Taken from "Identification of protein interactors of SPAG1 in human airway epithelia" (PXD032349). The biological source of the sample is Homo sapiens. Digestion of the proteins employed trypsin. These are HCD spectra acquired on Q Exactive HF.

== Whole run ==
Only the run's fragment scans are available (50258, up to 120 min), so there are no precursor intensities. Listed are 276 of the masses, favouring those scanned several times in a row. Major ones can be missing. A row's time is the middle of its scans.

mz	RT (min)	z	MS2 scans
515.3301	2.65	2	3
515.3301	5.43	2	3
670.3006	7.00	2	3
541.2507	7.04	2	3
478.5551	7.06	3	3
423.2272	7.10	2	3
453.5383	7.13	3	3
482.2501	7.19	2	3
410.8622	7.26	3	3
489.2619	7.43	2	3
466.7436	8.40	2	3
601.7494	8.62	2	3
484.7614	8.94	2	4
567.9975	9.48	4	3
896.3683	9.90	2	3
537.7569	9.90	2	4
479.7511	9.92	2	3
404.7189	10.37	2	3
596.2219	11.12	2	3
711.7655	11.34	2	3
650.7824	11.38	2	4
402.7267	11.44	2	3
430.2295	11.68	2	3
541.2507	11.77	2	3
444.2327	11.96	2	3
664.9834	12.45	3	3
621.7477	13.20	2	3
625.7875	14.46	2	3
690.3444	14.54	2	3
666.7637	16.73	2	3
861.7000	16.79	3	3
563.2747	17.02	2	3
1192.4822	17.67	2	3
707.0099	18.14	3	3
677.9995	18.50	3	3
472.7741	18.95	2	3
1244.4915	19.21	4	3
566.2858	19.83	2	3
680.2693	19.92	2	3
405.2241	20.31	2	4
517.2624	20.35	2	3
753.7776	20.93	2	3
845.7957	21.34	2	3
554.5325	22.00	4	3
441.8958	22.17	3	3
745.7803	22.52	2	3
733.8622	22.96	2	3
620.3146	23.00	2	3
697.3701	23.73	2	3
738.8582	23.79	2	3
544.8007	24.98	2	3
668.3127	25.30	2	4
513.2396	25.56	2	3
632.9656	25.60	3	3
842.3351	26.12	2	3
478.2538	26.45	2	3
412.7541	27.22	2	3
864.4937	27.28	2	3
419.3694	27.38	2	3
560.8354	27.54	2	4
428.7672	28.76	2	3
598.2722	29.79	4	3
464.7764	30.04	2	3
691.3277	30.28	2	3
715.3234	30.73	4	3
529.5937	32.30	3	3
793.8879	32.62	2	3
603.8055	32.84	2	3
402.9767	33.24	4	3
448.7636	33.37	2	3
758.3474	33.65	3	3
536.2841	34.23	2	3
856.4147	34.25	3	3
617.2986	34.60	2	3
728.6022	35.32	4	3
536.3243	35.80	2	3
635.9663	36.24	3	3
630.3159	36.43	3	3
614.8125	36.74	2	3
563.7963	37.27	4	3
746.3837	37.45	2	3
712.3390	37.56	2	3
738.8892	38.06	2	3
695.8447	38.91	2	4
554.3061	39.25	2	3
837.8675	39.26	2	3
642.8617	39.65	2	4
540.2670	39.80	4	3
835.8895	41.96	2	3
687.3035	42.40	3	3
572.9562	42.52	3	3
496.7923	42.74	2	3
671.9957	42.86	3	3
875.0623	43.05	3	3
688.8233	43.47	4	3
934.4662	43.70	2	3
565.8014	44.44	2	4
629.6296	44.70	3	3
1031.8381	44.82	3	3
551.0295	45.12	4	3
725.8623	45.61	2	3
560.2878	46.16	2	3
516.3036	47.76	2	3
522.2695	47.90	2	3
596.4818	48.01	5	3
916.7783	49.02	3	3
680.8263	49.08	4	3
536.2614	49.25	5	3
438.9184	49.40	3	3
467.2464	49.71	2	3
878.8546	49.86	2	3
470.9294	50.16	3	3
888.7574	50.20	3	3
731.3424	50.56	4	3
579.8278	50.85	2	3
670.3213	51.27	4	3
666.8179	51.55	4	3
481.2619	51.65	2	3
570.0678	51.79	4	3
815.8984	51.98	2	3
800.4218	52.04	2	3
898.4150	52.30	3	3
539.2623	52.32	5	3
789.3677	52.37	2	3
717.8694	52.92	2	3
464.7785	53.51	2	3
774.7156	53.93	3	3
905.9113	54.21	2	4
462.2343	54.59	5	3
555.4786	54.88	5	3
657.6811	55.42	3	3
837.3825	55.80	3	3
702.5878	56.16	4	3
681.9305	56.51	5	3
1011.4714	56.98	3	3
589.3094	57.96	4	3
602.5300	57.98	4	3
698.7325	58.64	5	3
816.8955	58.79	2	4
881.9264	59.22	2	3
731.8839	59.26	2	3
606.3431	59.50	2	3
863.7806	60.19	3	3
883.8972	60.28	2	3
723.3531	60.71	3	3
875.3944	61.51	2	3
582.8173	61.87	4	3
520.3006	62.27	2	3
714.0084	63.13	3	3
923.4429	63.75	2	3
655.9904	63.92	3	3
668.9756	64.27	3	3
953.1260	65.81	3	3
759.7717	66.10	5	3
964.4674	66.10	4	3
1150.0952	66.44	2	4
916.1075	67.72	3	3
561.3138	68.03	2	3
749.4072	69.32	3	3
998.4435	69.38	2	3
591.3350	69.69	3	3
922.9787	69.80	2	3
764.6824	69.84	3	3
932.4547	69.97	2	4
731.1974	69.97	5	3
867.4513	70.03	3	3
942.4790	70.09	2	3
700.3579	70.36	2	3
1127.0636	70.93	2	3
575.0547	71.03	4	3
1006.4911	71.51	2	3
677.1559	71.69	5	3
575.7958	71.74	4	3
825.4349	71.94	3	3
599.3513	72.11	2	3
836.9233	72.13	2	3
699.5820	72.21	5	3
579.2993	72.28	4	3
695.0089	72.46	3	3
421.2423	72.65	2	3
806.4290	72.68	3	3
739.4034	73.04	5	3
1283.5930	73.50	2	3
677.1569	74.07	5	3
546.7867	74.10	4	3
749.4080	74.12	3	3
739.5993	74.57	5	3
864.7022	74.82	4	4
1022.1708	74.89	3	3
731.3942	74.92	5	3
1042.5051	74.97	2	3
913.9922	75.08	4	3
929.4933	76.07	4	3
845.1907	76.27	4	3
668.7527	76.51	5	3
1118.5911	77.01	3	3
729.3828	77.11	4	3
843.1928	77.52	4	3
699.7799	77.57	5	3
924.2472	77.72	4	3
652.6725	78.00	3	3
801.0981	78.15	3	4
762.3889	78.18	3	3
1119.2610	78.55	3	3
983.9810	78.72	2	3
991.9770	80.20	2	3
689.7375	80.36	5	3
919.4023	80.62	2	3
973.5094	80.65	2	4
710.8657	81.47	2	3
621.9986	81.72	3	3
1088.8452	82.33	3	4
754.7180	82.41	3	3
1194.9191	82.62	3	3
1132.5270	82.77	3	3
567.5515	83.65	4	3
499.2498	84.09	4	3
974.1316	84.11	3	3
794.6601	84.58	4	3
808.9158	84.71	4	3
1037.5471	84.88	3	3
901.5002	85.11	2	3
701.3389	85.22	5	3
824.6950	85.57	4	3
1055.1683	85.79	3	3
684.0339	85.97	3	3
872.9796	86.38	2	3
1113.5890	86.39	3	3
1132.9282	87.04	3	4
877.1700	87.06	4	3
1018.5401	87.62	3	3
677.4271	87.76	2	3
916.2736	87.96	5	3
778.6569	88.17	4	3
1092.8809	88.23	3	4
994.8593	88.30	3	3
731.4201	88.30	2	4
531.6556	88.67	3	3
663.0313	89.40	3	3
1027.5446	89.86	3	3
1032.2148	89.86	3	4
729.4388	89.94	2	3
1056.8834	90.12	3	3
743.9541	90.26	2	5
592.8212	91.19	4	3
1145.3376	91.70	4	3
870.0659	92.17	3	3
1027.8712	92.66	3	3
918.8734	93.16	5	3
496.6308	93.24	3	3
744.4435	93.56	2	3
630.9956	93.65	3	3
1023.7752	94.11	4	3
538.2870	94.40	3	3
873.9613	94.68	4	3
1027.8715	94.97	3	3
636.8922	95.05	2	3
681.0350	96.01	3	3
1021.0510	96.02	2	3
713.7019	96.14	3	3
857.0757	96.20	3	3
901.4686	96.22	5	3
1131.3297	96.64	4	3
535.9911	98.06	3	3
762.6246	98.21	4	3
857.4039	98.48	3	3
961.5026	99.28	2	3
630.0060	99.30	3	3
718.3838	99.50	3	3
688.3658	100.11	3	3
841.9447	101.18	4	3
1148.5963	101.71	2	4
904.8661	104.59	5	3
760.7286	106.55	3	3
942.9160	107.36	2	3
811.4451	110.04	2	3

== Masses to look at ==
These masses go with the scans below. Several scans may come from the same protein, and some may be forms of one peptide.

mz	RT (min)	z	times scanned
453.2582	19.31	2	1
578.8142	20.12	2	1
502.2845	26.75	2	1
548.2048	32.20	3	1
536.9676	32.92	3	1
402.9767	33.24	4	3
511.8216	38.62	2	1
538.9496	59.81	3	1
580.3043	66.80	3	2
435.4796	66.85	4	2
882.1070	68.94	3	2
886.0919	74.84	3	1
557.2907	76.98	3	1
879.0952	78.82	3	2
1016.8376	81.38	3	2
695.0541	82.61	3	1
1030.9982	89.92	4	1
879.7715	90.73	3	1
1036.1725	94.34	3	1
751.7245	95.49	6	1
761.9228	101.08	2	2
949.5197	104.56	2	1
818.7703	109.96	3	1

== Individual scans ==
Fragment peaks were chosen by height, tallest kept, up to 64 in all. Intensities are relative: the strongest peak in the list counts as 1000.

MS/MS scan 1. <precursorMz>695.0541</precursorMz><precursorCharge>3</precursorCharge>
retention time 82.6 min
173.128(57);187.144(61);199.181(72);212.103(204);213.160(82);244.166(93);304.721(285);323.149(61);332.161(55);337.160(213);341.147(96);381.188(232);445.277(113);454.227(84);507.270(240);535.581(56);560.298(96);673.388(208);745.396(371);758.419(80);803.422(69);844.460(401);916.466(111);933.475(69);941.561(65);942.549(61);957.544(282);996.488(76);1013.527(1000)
Peptide call: GKDLSMIVLLPNEIDGLQK
Posterior probability: 0.90
What each peak is:
- int(PN), 212.103
- int(IV), 213.160
- int(LSM), 332.161
- int(PNE), 341.147
- y4, 445.277
- int(LPNE), 454.227
- y9(2+), 507.270
- y6, 673.388
- b7, 745.396
- b8, 844.460
- y8, 916.466
- b9, 957.544
- y9, 1013.527

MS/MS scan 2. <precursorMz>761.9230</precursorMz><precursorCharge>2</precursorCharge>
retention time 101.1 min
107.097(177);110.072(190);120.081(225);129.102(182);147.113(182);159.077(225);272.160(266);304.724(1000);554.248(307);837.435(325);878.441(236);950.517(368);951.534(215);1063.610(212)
Peptide call: TGLSTLLGILYEDK
Posterior probability: 0.99
What each peak is:
- y1-18, 129.102
- y1, 147.113
- b2, 159.077
- b3, 272.160
- y4, 554.248
- y7, 837.435
- y8, 950.517
- y9, 1063.610

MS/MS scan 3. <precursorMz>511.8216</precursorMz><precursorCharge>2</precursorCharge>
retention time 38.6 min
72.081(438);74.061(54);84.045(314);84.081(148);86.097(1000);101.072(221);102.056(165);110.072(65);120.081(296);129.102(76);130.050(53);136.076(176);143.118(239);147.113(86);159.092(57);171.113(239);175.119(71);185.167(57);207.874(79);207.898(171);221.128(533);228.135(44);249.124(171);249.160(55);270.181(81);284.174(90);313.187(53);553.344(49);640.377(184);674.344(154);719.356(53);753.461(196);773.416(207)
Peptide call: GLVLSGVLHK
Posterior probability: 0.99
What each peak is:
- V immonium, 72.081
- K-17 immonium, 84.081
- L/I immonium, 86.097
- H immonium, 110.072
- y1-18, 129.102
- a2, 143.118
- y1, 147.113
- b2, 171.113
- b3, 270.181
- y2, 284.174
- y5, 553.344
- y6, 640.377
- y7, 753.461

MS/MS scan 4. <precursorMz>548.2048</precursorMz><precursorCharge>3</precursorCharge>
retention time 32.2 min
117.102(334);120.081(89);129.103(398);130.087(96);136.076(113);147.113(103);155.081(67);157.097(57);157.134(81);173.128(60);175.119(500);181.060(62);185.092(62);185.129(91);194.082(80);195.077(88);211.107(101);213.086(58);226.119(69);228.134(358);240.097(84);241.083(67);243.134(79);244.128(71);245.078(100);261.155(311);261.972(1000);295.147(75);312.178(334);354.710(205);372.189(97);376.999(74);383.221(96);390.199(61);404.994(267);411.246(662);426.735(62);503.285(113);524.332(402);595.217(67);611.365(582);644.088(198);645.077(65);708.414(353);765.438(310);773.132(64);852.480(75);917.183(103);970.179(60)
Peptide call: not identified

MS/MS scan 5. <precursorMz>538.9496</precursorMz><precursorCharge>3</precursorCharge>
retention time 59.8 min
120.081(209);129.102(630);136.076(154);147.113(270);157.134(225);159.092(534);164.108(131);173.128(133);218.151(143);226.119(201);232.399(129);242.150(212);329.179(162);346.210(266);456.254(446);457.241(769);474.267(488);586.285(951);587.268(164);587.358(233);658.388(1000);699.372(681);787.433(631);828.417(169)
Peptide call: NKLN(deam)DLEEALQQAK
Posterior probability: 0.80
Could also be: N(deam)KLNDLEEALQQAK - 0.15
Too few site-determining ions to place the modification firmly.
What each peak is for the first candidate:
- y1-18, 129.102
- y1, 147.113
- y2, 218.151
- b2-17, 226.119
- int(LQ), 242.150
- y3-17, 329.179
- y3, 346.210
- y4-17, 457.241
- y4, 474.267
- b5, 586.285
- y5, 587.358
- y6, 658.388
- b6, 699.372
- y7, 787.433
- b7, 828.417

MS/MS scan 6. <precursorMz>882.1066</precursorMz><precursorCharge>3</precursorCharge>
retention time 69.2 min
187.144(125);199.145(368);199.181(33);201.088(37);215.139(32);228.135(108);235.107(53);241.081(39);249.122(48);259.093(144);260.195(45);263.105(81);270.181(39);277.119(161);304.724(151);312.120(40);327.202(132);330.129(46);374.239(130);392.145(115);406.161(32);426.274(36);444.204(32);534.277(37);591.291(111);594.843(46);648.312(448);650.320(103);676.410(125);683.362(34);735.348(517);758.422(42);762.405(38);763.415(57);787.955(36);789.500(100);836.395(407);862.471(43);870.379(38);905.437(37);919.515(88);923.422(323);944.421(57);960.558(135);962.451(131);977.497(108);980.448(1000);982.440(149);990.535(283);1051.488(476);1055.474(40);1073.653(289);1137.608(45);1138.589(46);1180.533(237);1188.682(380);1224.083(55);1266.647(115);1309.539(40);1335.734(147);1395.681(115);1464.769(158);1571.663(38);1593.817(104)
Peptide call: VVAGVLHLGNIDFEEAGSTSGGC(cam)NLK
Posterior probability: 0.99
What each peak is:
- b2, 199.145
- int(EA), 201.088
- int(NI), 228.135
- int(DF-28), 235.107
- int(EE-18), 241.081
- int(FE-28), 249.122
- int(EE), 259.093
- y2, 260.195
- int(DF), 263.105
- b3, 270.181
- int(FE), 277.119
- int(EEA-18), 312.120
- b4, 327.202
- int(EEA), 330.129
- y3, 374.239
- int(DFE), 392.145
- int(FEE), 406.161
- b5, 426.274
- y4, 534.277
- y5, 591.291
- b12(2+), 594.843
- y6, 648.312
- b7, 676.410
- y7, 735.348
- b8, 789.500
- y8, 836.395
- y9, 923.422
- b10, 960.558
- y10-18, 962.451
- y10, 980.448
- y11, 1051.488
- b11, 1073.653
- y12, 1180.533
- b12, 1188.682
- b13, 1335.734
- b14, 1464.769
- y15, 1571.663
- b15, 1593.817

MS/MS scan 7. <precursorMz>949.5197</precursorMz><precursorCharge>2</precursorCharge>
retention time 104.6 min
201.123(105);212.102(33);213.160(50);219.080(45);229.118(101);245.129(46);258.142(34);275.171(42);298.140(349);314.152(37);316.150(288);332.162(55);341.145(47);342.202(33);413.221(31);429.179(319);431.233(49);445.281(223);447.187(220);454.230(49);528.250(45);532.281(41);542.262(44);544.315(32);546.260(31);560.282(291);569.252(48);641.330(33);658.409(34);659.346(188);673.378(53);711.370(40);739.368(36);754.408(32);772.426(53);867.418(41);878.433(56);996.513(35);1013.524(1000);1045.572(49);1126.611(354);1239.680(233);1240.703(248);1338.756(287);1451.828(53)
Compared with scan 1, this peptide measures about 185.12 Da lighter. Shared peaks include scan 1's y4, y6 and y9. Shifted by that mass: scan 1's b7 to 560.282 (b5 here), b8 to 659.346 (b6 here), b9 to 772.426 (b7 here).
Peptide call: DLSMIVLLPNEIDGLQK
Posterior probability: 0.99
What each peak is:
- a2, 201.123
- int(PN), 212.102
- int(IV), 213.160
- int(SM), 219.080
- b2, 229.118
- int(MI), 245.129
- y2-17, 258.142
- y2, 275.171
- b3-18, 298.140
- int(LSM-18), 314.152
- b3, 316.150
- int(LSM), 332.162
- int(PNE), 341.145
- b4-18, 429.179
- int(SMIV), 431.233
- y4, 445.281
- b4, 447.187
- int(LPNE), 454.230
- a5, 532.281
- b5-18, 542.262
- b5, 560.282
- int(PNEID), 569.252
- b6-18, 641.330
- b6, 659.346
- y6, 673.378
- b7-18, 754.408
- b7, 772.426
- y9-17, 996.513
- y9, 1013.524
- y10, 1126.611
- y11, 1239.680
- b12, 1338.756
- y13, 1451.828

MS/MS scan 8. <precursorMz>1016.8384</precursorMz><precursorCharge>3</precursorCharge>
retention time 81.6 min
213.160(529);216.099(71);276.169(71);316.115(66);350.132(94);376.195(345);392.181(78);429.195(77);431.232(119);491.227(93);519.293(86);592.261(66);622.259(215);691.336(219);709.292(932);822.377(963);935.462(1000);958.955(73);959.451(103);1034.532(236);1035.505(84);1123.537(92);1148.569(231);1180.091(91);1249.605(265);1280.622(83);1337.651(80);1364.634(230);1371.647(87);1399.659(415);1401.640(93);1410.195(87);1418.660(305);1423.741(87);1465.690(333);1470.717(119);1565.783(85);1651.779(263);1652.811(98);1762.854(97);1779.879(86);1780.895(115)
Peptide call: VLYDAEISQIHQSVTDTNVILSMDNSR
Posterior probability: 0.99
What each peak is:
- b2, 213.160
- int(SQ), 216.099
- int(DAE), 316.115
- int(YDA), 350.132
- y3, 376.195
- int(LYD), 392.181
- int(DAEI), 429.195
- y4, 491.227
- y5, 622.259
- b6, 691.336
- y6, 709.292
- y7, 822.377
- y8, 935.462
- y17(2+), 958.955
- y17(2+)+i, 959.451
- y9, 1034.532
- y10, 1148.569
- y11, 1249.605
- y12, 1364.634
- y25(2+), 1418.660
- y13, 1465.690
- b14-18, 1565.783
- y15, 1651.779
- y16-17, 1762.854
- y16, 1779.879
- y16+i, 1780.895

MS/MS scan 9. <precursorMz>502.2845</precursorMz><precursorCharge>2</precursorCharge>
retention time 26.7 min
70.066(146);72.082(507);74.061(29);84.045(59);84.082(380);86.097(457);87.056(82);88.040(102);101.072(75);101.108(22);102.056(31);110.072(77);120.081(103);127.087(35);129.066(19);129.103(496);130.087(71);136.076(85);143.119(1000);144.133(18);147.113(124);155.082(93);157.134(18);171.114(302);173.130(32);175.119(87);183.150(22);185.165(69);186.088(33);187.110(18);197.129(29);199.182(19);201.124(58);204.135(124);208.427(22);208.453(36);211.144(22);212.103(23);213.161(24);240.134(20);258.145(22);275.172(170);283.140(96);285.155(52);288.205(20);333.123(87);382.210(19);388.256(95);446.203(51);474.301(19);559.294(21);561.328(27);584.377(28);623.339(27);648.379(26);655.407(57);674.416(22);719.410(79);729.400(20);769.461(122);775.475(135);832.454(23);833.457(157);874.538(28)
Peptide call: AVNAM(ox)ILAGK
Posterior probability: 0.99
What each peak is:
- V immonium, 72.082
- K-17 immonium, 84.082
- L/I immonium, 86.097
- N immonium, 87.056
- int(AG-28), 101.072
- K immonium, 101.108
- int(AG), 129.066
- y1-18, 129.103
- y1-17, 130.087
- a2, 143.119
- y1, 147.113
- b2, 171.114
- int(NA), 186.088
- y2-17, 187.110
- y2, 204.135
- y3-17, 258.145
- y3, 275.172
- b3, 285.155
- int(NAM(ox)), 333.123
- y4, 388.256
- y6-64, 584.377
- y6, 648.379
- y7, 719.410
- b7, 729.400
- y8-64, 769.461
- y8, 833.457

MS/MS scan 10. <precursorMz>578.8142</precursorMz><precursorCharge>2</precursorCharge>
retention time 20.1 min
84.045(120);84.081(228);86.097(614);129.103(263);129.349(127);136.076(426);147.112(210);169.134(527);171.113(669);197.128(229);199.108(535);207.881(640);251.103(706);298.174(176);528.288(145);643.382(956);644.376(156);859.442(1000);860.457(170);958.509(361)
Peptide call: TPVTDPATGAVK
Posterior probability: 0.90
What each peak is:
- K-17 immonium, 84.081
- y1-18, 129.103
- y1, 147.112
- int(PV-28), 169.134
- a2, 171.113
- int(PV), 197.128
- b2, 199.108
- b3, 298.174
- y11(2+), 528.288
- y7, 643.382
- y9, 859.442
- y10, 958.509

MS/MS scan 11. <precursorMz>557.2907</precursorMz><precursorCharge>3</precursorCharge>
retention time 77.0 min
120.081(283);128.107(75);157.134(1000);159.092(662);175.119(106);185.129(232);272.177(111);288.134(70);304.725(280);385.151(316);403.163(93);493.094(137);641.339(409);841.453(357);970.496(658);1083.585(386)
Peptide call: AIDTWIESISELHR
Posterior probability: 0.90
What each peak is:
- a2, 157.134
- W immonium, 159.092
- y1, 175.119
- b2, 185.129
- int(TW), 288.134
- int(DTW-18), 385.151
- int(DTW), 403.163
- y5, 641.339
- y7, 841.453
- y8, 970.496
- y9, 1083.585

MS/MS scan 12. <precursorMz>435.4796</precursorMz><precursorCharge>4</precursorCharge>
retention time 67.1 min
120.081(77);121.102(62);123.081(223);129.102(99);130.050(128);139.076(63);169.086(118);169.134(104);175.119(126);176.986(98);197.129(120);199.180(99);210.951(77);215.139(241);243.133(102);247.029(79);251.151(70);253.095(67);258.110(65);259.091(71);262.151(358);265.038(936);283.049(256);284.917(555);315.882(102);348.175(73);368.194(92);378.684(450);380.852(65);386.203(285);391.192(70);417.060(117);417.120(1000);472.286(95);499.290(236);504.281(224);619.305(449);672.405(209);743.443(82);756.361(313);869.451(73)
Peptide call: KQELEEILHDLESR
Posterior probability: 0.99
What each peak is:
- y1, 175.119
- y2, 262.151
- b3-18, 368.194
- y6(2+), 378.684
- b3, 386.203
- y3, 391.192
- b4, 499.290
- y4, 504.281
- y5, 619.305
- y6, 756.361
- y7, 869.451

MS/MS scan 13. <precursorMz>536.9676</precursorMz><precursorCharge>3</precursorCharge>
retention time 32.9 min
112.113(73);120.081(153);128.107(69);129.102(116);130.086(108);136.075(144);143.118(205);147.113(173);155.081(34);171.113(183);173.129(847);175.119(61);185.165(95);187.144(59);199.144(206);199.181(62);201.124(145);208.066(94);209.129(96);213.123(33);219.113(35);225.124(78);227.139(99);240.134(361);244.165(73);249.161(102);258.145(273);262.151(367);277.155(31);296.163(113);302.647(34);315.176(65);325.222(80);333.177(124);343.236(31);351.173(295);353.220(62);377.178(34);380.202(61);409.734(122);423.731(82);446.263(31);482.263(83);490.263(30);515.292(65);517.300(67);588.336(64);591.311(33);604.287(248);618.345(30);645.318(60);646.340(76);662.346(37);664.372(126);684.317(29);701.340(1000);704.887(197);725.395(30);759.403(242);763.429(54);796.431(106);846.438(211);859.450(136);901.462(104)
Peptide call: SLGTRPPHVFAIADK
Posterior probability: 0.99
What each peak is:
- F immonium, 120.081
- y1-18, 129.102
- y1-17, 130.086
- y1, 147.113
- a2, 173.129
- b2, 201.124
- b3-18, 240.134
- b3, 258.145
- int(GTR), 315.176
- y3, 333.177
- b8(2+), 423.731
- y4, 446.263
- y9-18(2+), 490.263
- b5, 515.292
- y5, 517.300
- y6, 664.372
- y13(2+), 704.887
- y7, 763.429

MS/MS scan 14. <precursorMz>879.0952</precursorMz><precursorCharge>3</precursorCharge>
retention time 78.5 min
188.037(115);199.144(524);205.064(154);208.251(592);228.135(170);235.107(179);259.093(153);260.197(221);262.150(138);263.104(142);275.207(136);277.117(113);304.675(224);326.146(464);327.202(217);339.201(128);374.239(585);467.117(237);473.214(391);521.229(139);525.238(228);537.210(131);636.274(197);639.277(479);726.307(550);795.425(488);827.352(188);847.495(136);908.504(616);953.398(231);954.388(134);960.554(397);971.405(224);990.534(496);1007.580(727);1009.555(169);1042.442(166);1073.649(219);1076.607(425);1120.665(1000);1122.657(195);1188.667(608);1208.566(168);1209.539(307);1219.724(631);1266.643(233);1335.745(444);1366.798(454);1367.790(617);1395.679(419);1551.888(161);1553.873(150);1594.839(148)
Against scan 6, the neutral mass is about 9.03 Da lighter. Shared peaks include scan 6's b2, b4, b10, b11, b12, b13, y2 and y3. Moved by the same mass: that scan's y4 to 525.238, y6 to 639.277, y7 to 726.307, y8 to 827.352, y10 to 971.405.
Peptide call: VVAGVLHLGNIDFEEAGSTSGGC(triox)NLK
Posterior probability: 0.90
What each peak is:
- b2, 199.144
- int(VAG), 228.135
- y2, 260.197
- b4, 327.202
- y3, 374.239
- y4, 525.238
- y6, 639.277
- y7, 726.307
- y8, 827.352
- y10-18, 953.398
- y10-17, 954.388
- b10, 960.554
- y10, 971.405
- y11, 1042.442
- b11, 1073.649
- b12, 1188.667
- b13, 1335.745

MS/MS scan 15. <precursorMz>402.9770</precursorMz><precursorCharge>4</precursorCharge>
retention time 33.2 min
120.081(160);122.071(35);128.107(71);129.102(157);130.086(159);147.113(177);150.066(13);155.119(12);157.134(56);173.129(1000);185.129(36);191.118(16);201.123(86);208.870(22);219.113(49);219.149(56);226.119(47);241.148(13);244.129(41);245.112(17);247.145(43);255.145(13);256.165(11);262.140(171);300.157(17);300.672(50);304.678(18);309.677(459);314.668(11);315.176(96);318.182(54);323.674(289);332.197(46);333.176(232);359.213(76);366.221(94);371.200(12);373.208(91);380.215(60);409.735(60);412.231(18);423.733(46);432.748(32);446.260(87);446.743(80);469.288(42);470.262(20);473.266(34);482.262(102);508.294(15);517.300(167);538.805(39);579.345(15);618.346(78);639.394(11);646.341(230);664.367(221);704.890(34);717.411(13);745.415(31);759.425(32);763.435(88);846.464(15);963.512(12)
The same neutral mass as scan 13, in a different charge state and at about the same time. Recurring here: that scan's b8(2+), y1, y3, y4, y5, y6, y7 and y13(2+).
Peptide call: SLGTRPPHVFAIADK
Posterior probability: 0.99
What each peak is:
- F immonium, 120.081
- y1-18, 129.102
- y1-17, 130.086
- y1, 147.113
- int(AI-28), 157.134
- a2, 173.129
- int(AI), 185.129
- int(FA-28), 191.118
- b2, 201.123
- int(FA), 219.113
- int(VF-28), 219.149
- y2-18, 244.129
- y2-17, 245.112
- int(VF), 247.145
- int(AIA), 256.165
- y2, 262.140
- int(IAD), 300.157
- int(GTR), 315.176
- int(VFA), 318.182
- int(FAI), 332.197
- y3, 333.176
- int(GTRP), 412.231
- b8(2+), 423.733
- y4, 446.260
- y13(3+), 470.262
- b9(2+), 473.266
- y5, 517.300
- y10-18(2+), 538.805
- y6, 664.367
- y13(2+), 704.890
- y7, 763.435
- b8, 846.464

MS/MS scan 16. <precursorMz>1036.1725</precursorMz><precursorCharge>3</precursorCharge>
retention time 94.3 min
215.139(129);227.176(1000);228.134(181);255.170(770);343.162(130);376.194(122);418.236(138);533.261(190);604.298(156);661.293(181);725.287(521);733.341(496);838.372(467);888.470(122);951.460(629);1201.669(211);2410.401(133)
Peptide call: (ac)-VLYDAEISQIHQSVTDTNVILSM(ox)DNSR
Posterior probability: 0.40
Could also be: another sequence or form - 0.60
What each peak is:
- a2, 227.176
- b2, 255.170
- y3, 376.194
- b3, 418.236
- b4, 533.261
- b5, 604.298
- y6-64, 661.293
- y6, 725.287
- b6, 733.341
- y7, 838.372
- y8, 951.460

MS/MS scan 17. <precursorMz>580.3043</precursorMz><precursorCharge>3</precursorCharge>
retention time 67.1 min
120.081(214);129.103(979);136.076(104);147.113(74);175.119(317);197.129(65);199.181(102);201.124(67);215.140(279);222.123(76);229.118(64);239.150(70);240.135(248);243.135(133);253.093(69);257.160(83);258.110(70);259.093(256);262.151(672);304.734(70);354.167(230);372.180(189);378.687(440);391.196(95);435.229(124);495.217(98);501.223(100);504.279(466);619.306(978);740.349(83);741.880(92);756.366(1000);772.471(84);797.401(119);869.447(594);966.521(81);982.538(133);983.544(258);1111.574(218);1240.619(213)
The same neutral mass as scan 12, in a different charge state and at about the same time. Shared peaks include that scan's y1, y2, y3, y4, y5, y6, y6(2+) and y7.
Peptide call: KQELEEILHDLESR
Posterior probability: 0.99
What each peak is:
- y1, 175.119
- int(DL-28), 201.124
- int(EL-28), 215.140
- int(DL), 229.118
- b2-18, 239.150
- b2-17, 240.135
- int(EL), 243.135
- int(HD), 253.093
- b2, 257.160
- int(QE), 258.110
- int(EE), 259.093
- y2, 262.151
- int(ELE-18), 354.167
- int(ELE), 372.180
- y6(2+), 378.687
- y3, 391.196
- y7(2+), 435.229
- int(HDLE), 495.217
- int(ELEE), 501.223
- y4, 504.279
- y5, 619.306
- b6-17, 740.349
- y12(2+), 741.880
- y6, 756.366
- y13-17(2+), 797.401
- y7, 869.447
- b8-17, 966.521
- y8, 982.538
- b8, 983.544
- y9, 1111.574
- y10, 1240.619

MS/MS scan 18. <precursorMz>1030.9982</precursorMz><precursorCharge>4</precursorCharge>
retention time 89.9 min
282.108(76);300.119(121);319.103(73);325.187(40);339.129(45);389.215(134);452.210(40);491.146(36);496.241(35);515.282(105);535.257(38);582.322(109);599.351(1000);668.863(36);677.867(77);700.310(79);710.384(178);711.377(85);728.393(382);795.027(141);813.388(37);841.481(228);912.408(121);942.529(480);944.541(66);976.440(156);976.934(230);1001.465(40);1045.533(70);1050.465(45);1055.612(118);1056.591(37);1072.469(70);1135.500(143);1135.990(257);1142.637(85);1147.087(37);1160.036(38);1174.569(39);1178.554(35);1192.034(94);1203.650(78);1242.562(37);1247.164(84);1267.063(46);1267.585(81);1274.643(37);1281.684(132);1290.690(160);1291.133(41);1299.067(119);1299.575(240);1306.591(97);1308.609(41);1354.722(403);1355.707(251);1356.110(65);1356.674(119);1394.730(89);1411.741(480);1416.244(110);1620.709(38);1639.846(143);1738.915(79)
Peptide call: (ac)-M(ox)EDGKPVWAPHPTDGFQM(ox)GNIVDIGPDSLTIEPLNQK
Posterior probability: 0.99
What each peak is:
- int(PDS-18), 282.108
- int(PDS), 300.119
- int(PLN), 325.187
- y3, 389.215
- b4, 491.146
- y5-17, 582.322
- y5, 599.351
- y12-18(2+), 668.863
- y12(2+), 677.867
- b18(3+), 700.310
- y6-18, 710.384
- y6-17, 711.377
- y6, 728.393
- b21(3+), 795.027
- y7, 841.481
- b16(2+), 912.408
- y8, 942.529
- b17(2+), 976.440
- b17(2+)+i, 976.934
- y9, 1055.612
- b9, 1072.469
- b20(2+), 1135.500
- y10, 1142.637
- b21(2+), 1192.034
- b23(2+), 1299.067
- b23(2+)+i, 1299.575
- b11, 1306.591
- y12, 1354.722
- y13-17, 1394.730
- y13, 1411.741
- y15, 1639.846
- y16, 1738.915

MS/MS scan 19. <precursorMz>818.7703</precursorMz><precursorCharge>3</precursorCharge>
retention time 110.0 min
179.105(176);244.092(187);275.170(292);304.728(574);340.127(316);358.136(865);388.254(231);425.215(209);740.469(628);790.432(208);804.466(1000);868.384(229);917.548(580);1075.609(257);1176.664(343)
Peptide call: ENNIFYSPISITSALGM(ox)VLLGAK
Posterior probability: 0.90
What each peak is:
- b2, 244.092
- y3, 275.170
- b3-18, 340.127
- b3, 358.136
- y4, 388.254
- y8-64, 740.469
- y8, 804.466
- b7, 868.384
- y9, 917.548
- y11, 1075.609
- y12, 1176.664

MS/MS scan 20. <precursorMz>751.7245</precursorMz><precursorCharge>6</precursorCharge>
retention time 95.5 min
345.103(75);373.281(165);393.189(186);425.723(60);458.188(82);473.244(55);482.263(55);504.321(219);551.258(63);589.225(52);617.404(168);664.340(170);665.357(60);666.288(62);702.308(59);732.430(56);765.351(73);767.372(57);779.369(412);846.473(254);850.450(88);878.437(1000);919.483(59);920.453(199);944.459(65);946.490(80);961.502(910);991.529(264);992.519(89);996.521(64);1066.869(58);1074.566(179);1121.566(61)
Peptide call: unidentified

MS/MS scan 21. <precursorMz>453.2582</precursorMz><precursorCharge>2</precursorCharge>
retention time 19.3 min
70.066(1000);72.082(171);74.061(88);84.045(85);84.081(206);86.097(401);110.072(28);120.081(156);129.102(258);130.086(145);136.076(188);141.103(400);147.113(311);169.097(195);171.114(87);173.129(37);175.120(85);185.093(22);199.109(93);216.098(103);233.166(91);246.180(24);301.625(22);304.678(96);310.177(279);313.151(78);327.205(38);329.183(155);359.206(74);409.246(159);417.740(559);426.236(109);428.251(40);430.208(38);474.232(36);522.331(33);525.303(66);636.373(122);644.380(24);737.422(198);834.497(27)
Peptide call: APTNIVYK
Posterior probability: 0.99
What each peak is:
- P immonium, 70.066
- V immonium, 72.082
- T immonium, 74.061
- K-17 immonium, 84.081
- L/I immonium, 86.097
- y1-18, 129.102
- y1-17, 130.086
- Y immonium, 136.076
- a2, 141.103
- y1, 147.113
- b2, 169.097
- int(PT-28), 171.114
- int(PT), 199.109
- int(TN), 216.098
- y2, 310.177
- int(PTN), 313.151
- int(NIV), 327.205
- int(TNI), 329.183
- y3, 409.246
- y7(2+), 417.740
- int(PTNI), 426.236
- int(TNIV), 428.251
- y4, 522.331
- int(PTNIV), 525.303
- y5, 636.373
- y6, 737.422

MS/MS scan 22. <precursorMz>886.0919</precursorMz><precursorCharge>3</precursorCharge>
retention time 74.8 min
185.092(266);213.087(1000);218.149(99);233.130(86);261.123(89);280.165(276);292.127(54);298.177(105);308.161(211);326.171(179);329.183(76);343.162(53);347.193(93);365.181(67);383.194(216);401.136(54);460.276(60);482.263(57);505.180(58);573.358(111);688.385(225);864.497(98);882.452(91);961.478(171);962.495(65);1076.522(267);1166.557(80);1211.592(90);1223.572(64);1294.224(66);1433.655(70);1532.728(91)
Peptide call: (+26)-EGLGVNEVHYVDNQDC(cam)IDLIEAK
Posterior probability: 0.90
What each peak is:
- a2, 185.092
- b2, 213.087
- y2, 218.149
- a3, 298.177
- b3-18, 308.161
- b3, 326.171
- y3-18, 329.183
- int(VNE), 343.162
- y3, 347.193
- b4-18, 365.181
- b4, 383.194
- y4, 460.276
- b5, 482.263
- y5, 573.358
- y6, 688.385
- b9, 961.478
- y9, 1076.522
- y12, 1433.655
- y13, 1532.728

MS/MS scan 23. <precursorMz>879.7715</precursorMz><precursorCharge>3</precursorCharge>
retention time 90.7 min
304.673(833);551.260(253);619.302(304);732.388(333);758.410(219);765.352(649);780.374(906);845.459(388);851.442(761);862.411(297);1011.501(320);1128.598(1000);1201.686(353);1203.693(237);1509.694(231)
Peptide call: TC(cam)AVHITLDPDTANPWLILSEDR
Posterior probability: 0.60
Could also be: another sequence or form - 0.40
What each peak is:
- y5, 619.302
- y6, 732.388
- y7, 845.459
- y15-18(2+), 862.411
- b9, 1011.501
- y9, 1128.598
- b14, 1509.694

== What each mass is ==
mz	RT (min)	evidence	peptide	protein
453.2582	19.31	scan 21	APTNIVYK	RPA2
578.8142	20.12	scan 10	TPVTDPATGAVK	ACADVL
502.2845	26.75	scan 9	AVNAM(ox)ILAGK	BAIAP2L1
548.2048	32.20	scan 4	unknown	-
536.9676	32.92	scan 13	SLGTRPPHVFAIADK	MYO6
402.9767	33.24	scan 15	SLGTRPPHVFAIADK	MYO6
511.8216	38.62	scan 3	GLVLSGVLHK	SERPINB3
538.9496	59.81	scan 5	NKLN(deam)DLEEALQQAK (site uncertain)	KRT2 (or a close relative), a contaminant
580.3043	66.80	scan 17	KQELEEILHDLESR	MYH10
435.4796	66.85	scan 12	KQELEEILHDLESR	MYH10
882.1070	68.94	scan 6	VVAGVLHLGNIDFEEAGSTSGGC(cam)NLK	MYO6
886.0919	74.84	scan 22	(+26)-EGLGVNEVHYVDNQDC(cam)IDLIEAK	MYO6
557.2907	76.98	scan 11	AIDTWIESISELHR	IFT46
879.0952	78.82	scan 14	VVAGVLHLGNIDFEEAGSTSGGC(triox)NLK	MYO6
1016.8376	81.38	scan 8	VLYDAEISQIHQSVTDTNVILSMDNSR	KRT2 (or a close relative), a contaminant
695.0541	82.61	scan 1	GKDLSMIVLLPNEIDGLQK	SERPINB3 (or a close relative)
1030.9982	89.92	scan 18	(ac)-M(ox)EDGKPVWAPHPTDGFQM(ox)GNIVDIGPDSLTIEPLNQK	MYO6
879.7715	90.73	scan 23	TC(cam)AVHITLDPDTANPWLILSEDR (uncertain)	TRIM21, if the peptide is right
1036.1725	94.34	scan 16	(ac)-VLYDAEISQIHQSVTDTNVILSM(ox)DNSR (only a guess)	KRT2 (or a close relative), a contaminant, if the peptide is right
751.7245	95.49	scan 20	unknown	-
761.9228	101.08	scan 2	TGLSTLLGILYEDK	UNC93B1
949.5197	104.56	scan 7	DLSMIVLLPNEIDGLQK	SERPINB3 (or a close relative)
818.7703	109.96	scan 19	ENNIFYSPISITSALGM(ox)VLLGAK	SERPINB3 (or a close relative)

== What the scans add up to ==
- Scans 1, 3, 7 and 19: 4 peptides of Serpin B3 (SERPINB3, P29508). These scans cover residues 24-46, 238-256 and 322-331 of its 390 residues. 3 of the peptides could also come from a close relative.
- Scans 5 and 8: 2 peptides of Keratin, type II cytoskeletal 2 epidermal (KRT2, P35908), a common contaminant. These scans cover residues 315-341 and 440-453 of its 639 residues. Scan 16 may belong here too.
- Scans 6, 13, 14, 15, 18 and 22: 4 peptides of Unconventional myosin-VI (MYO6, Q9UM54). These scans cover residues 1-37, 119-133, 340-365 and 499-521 of its 1294 residues.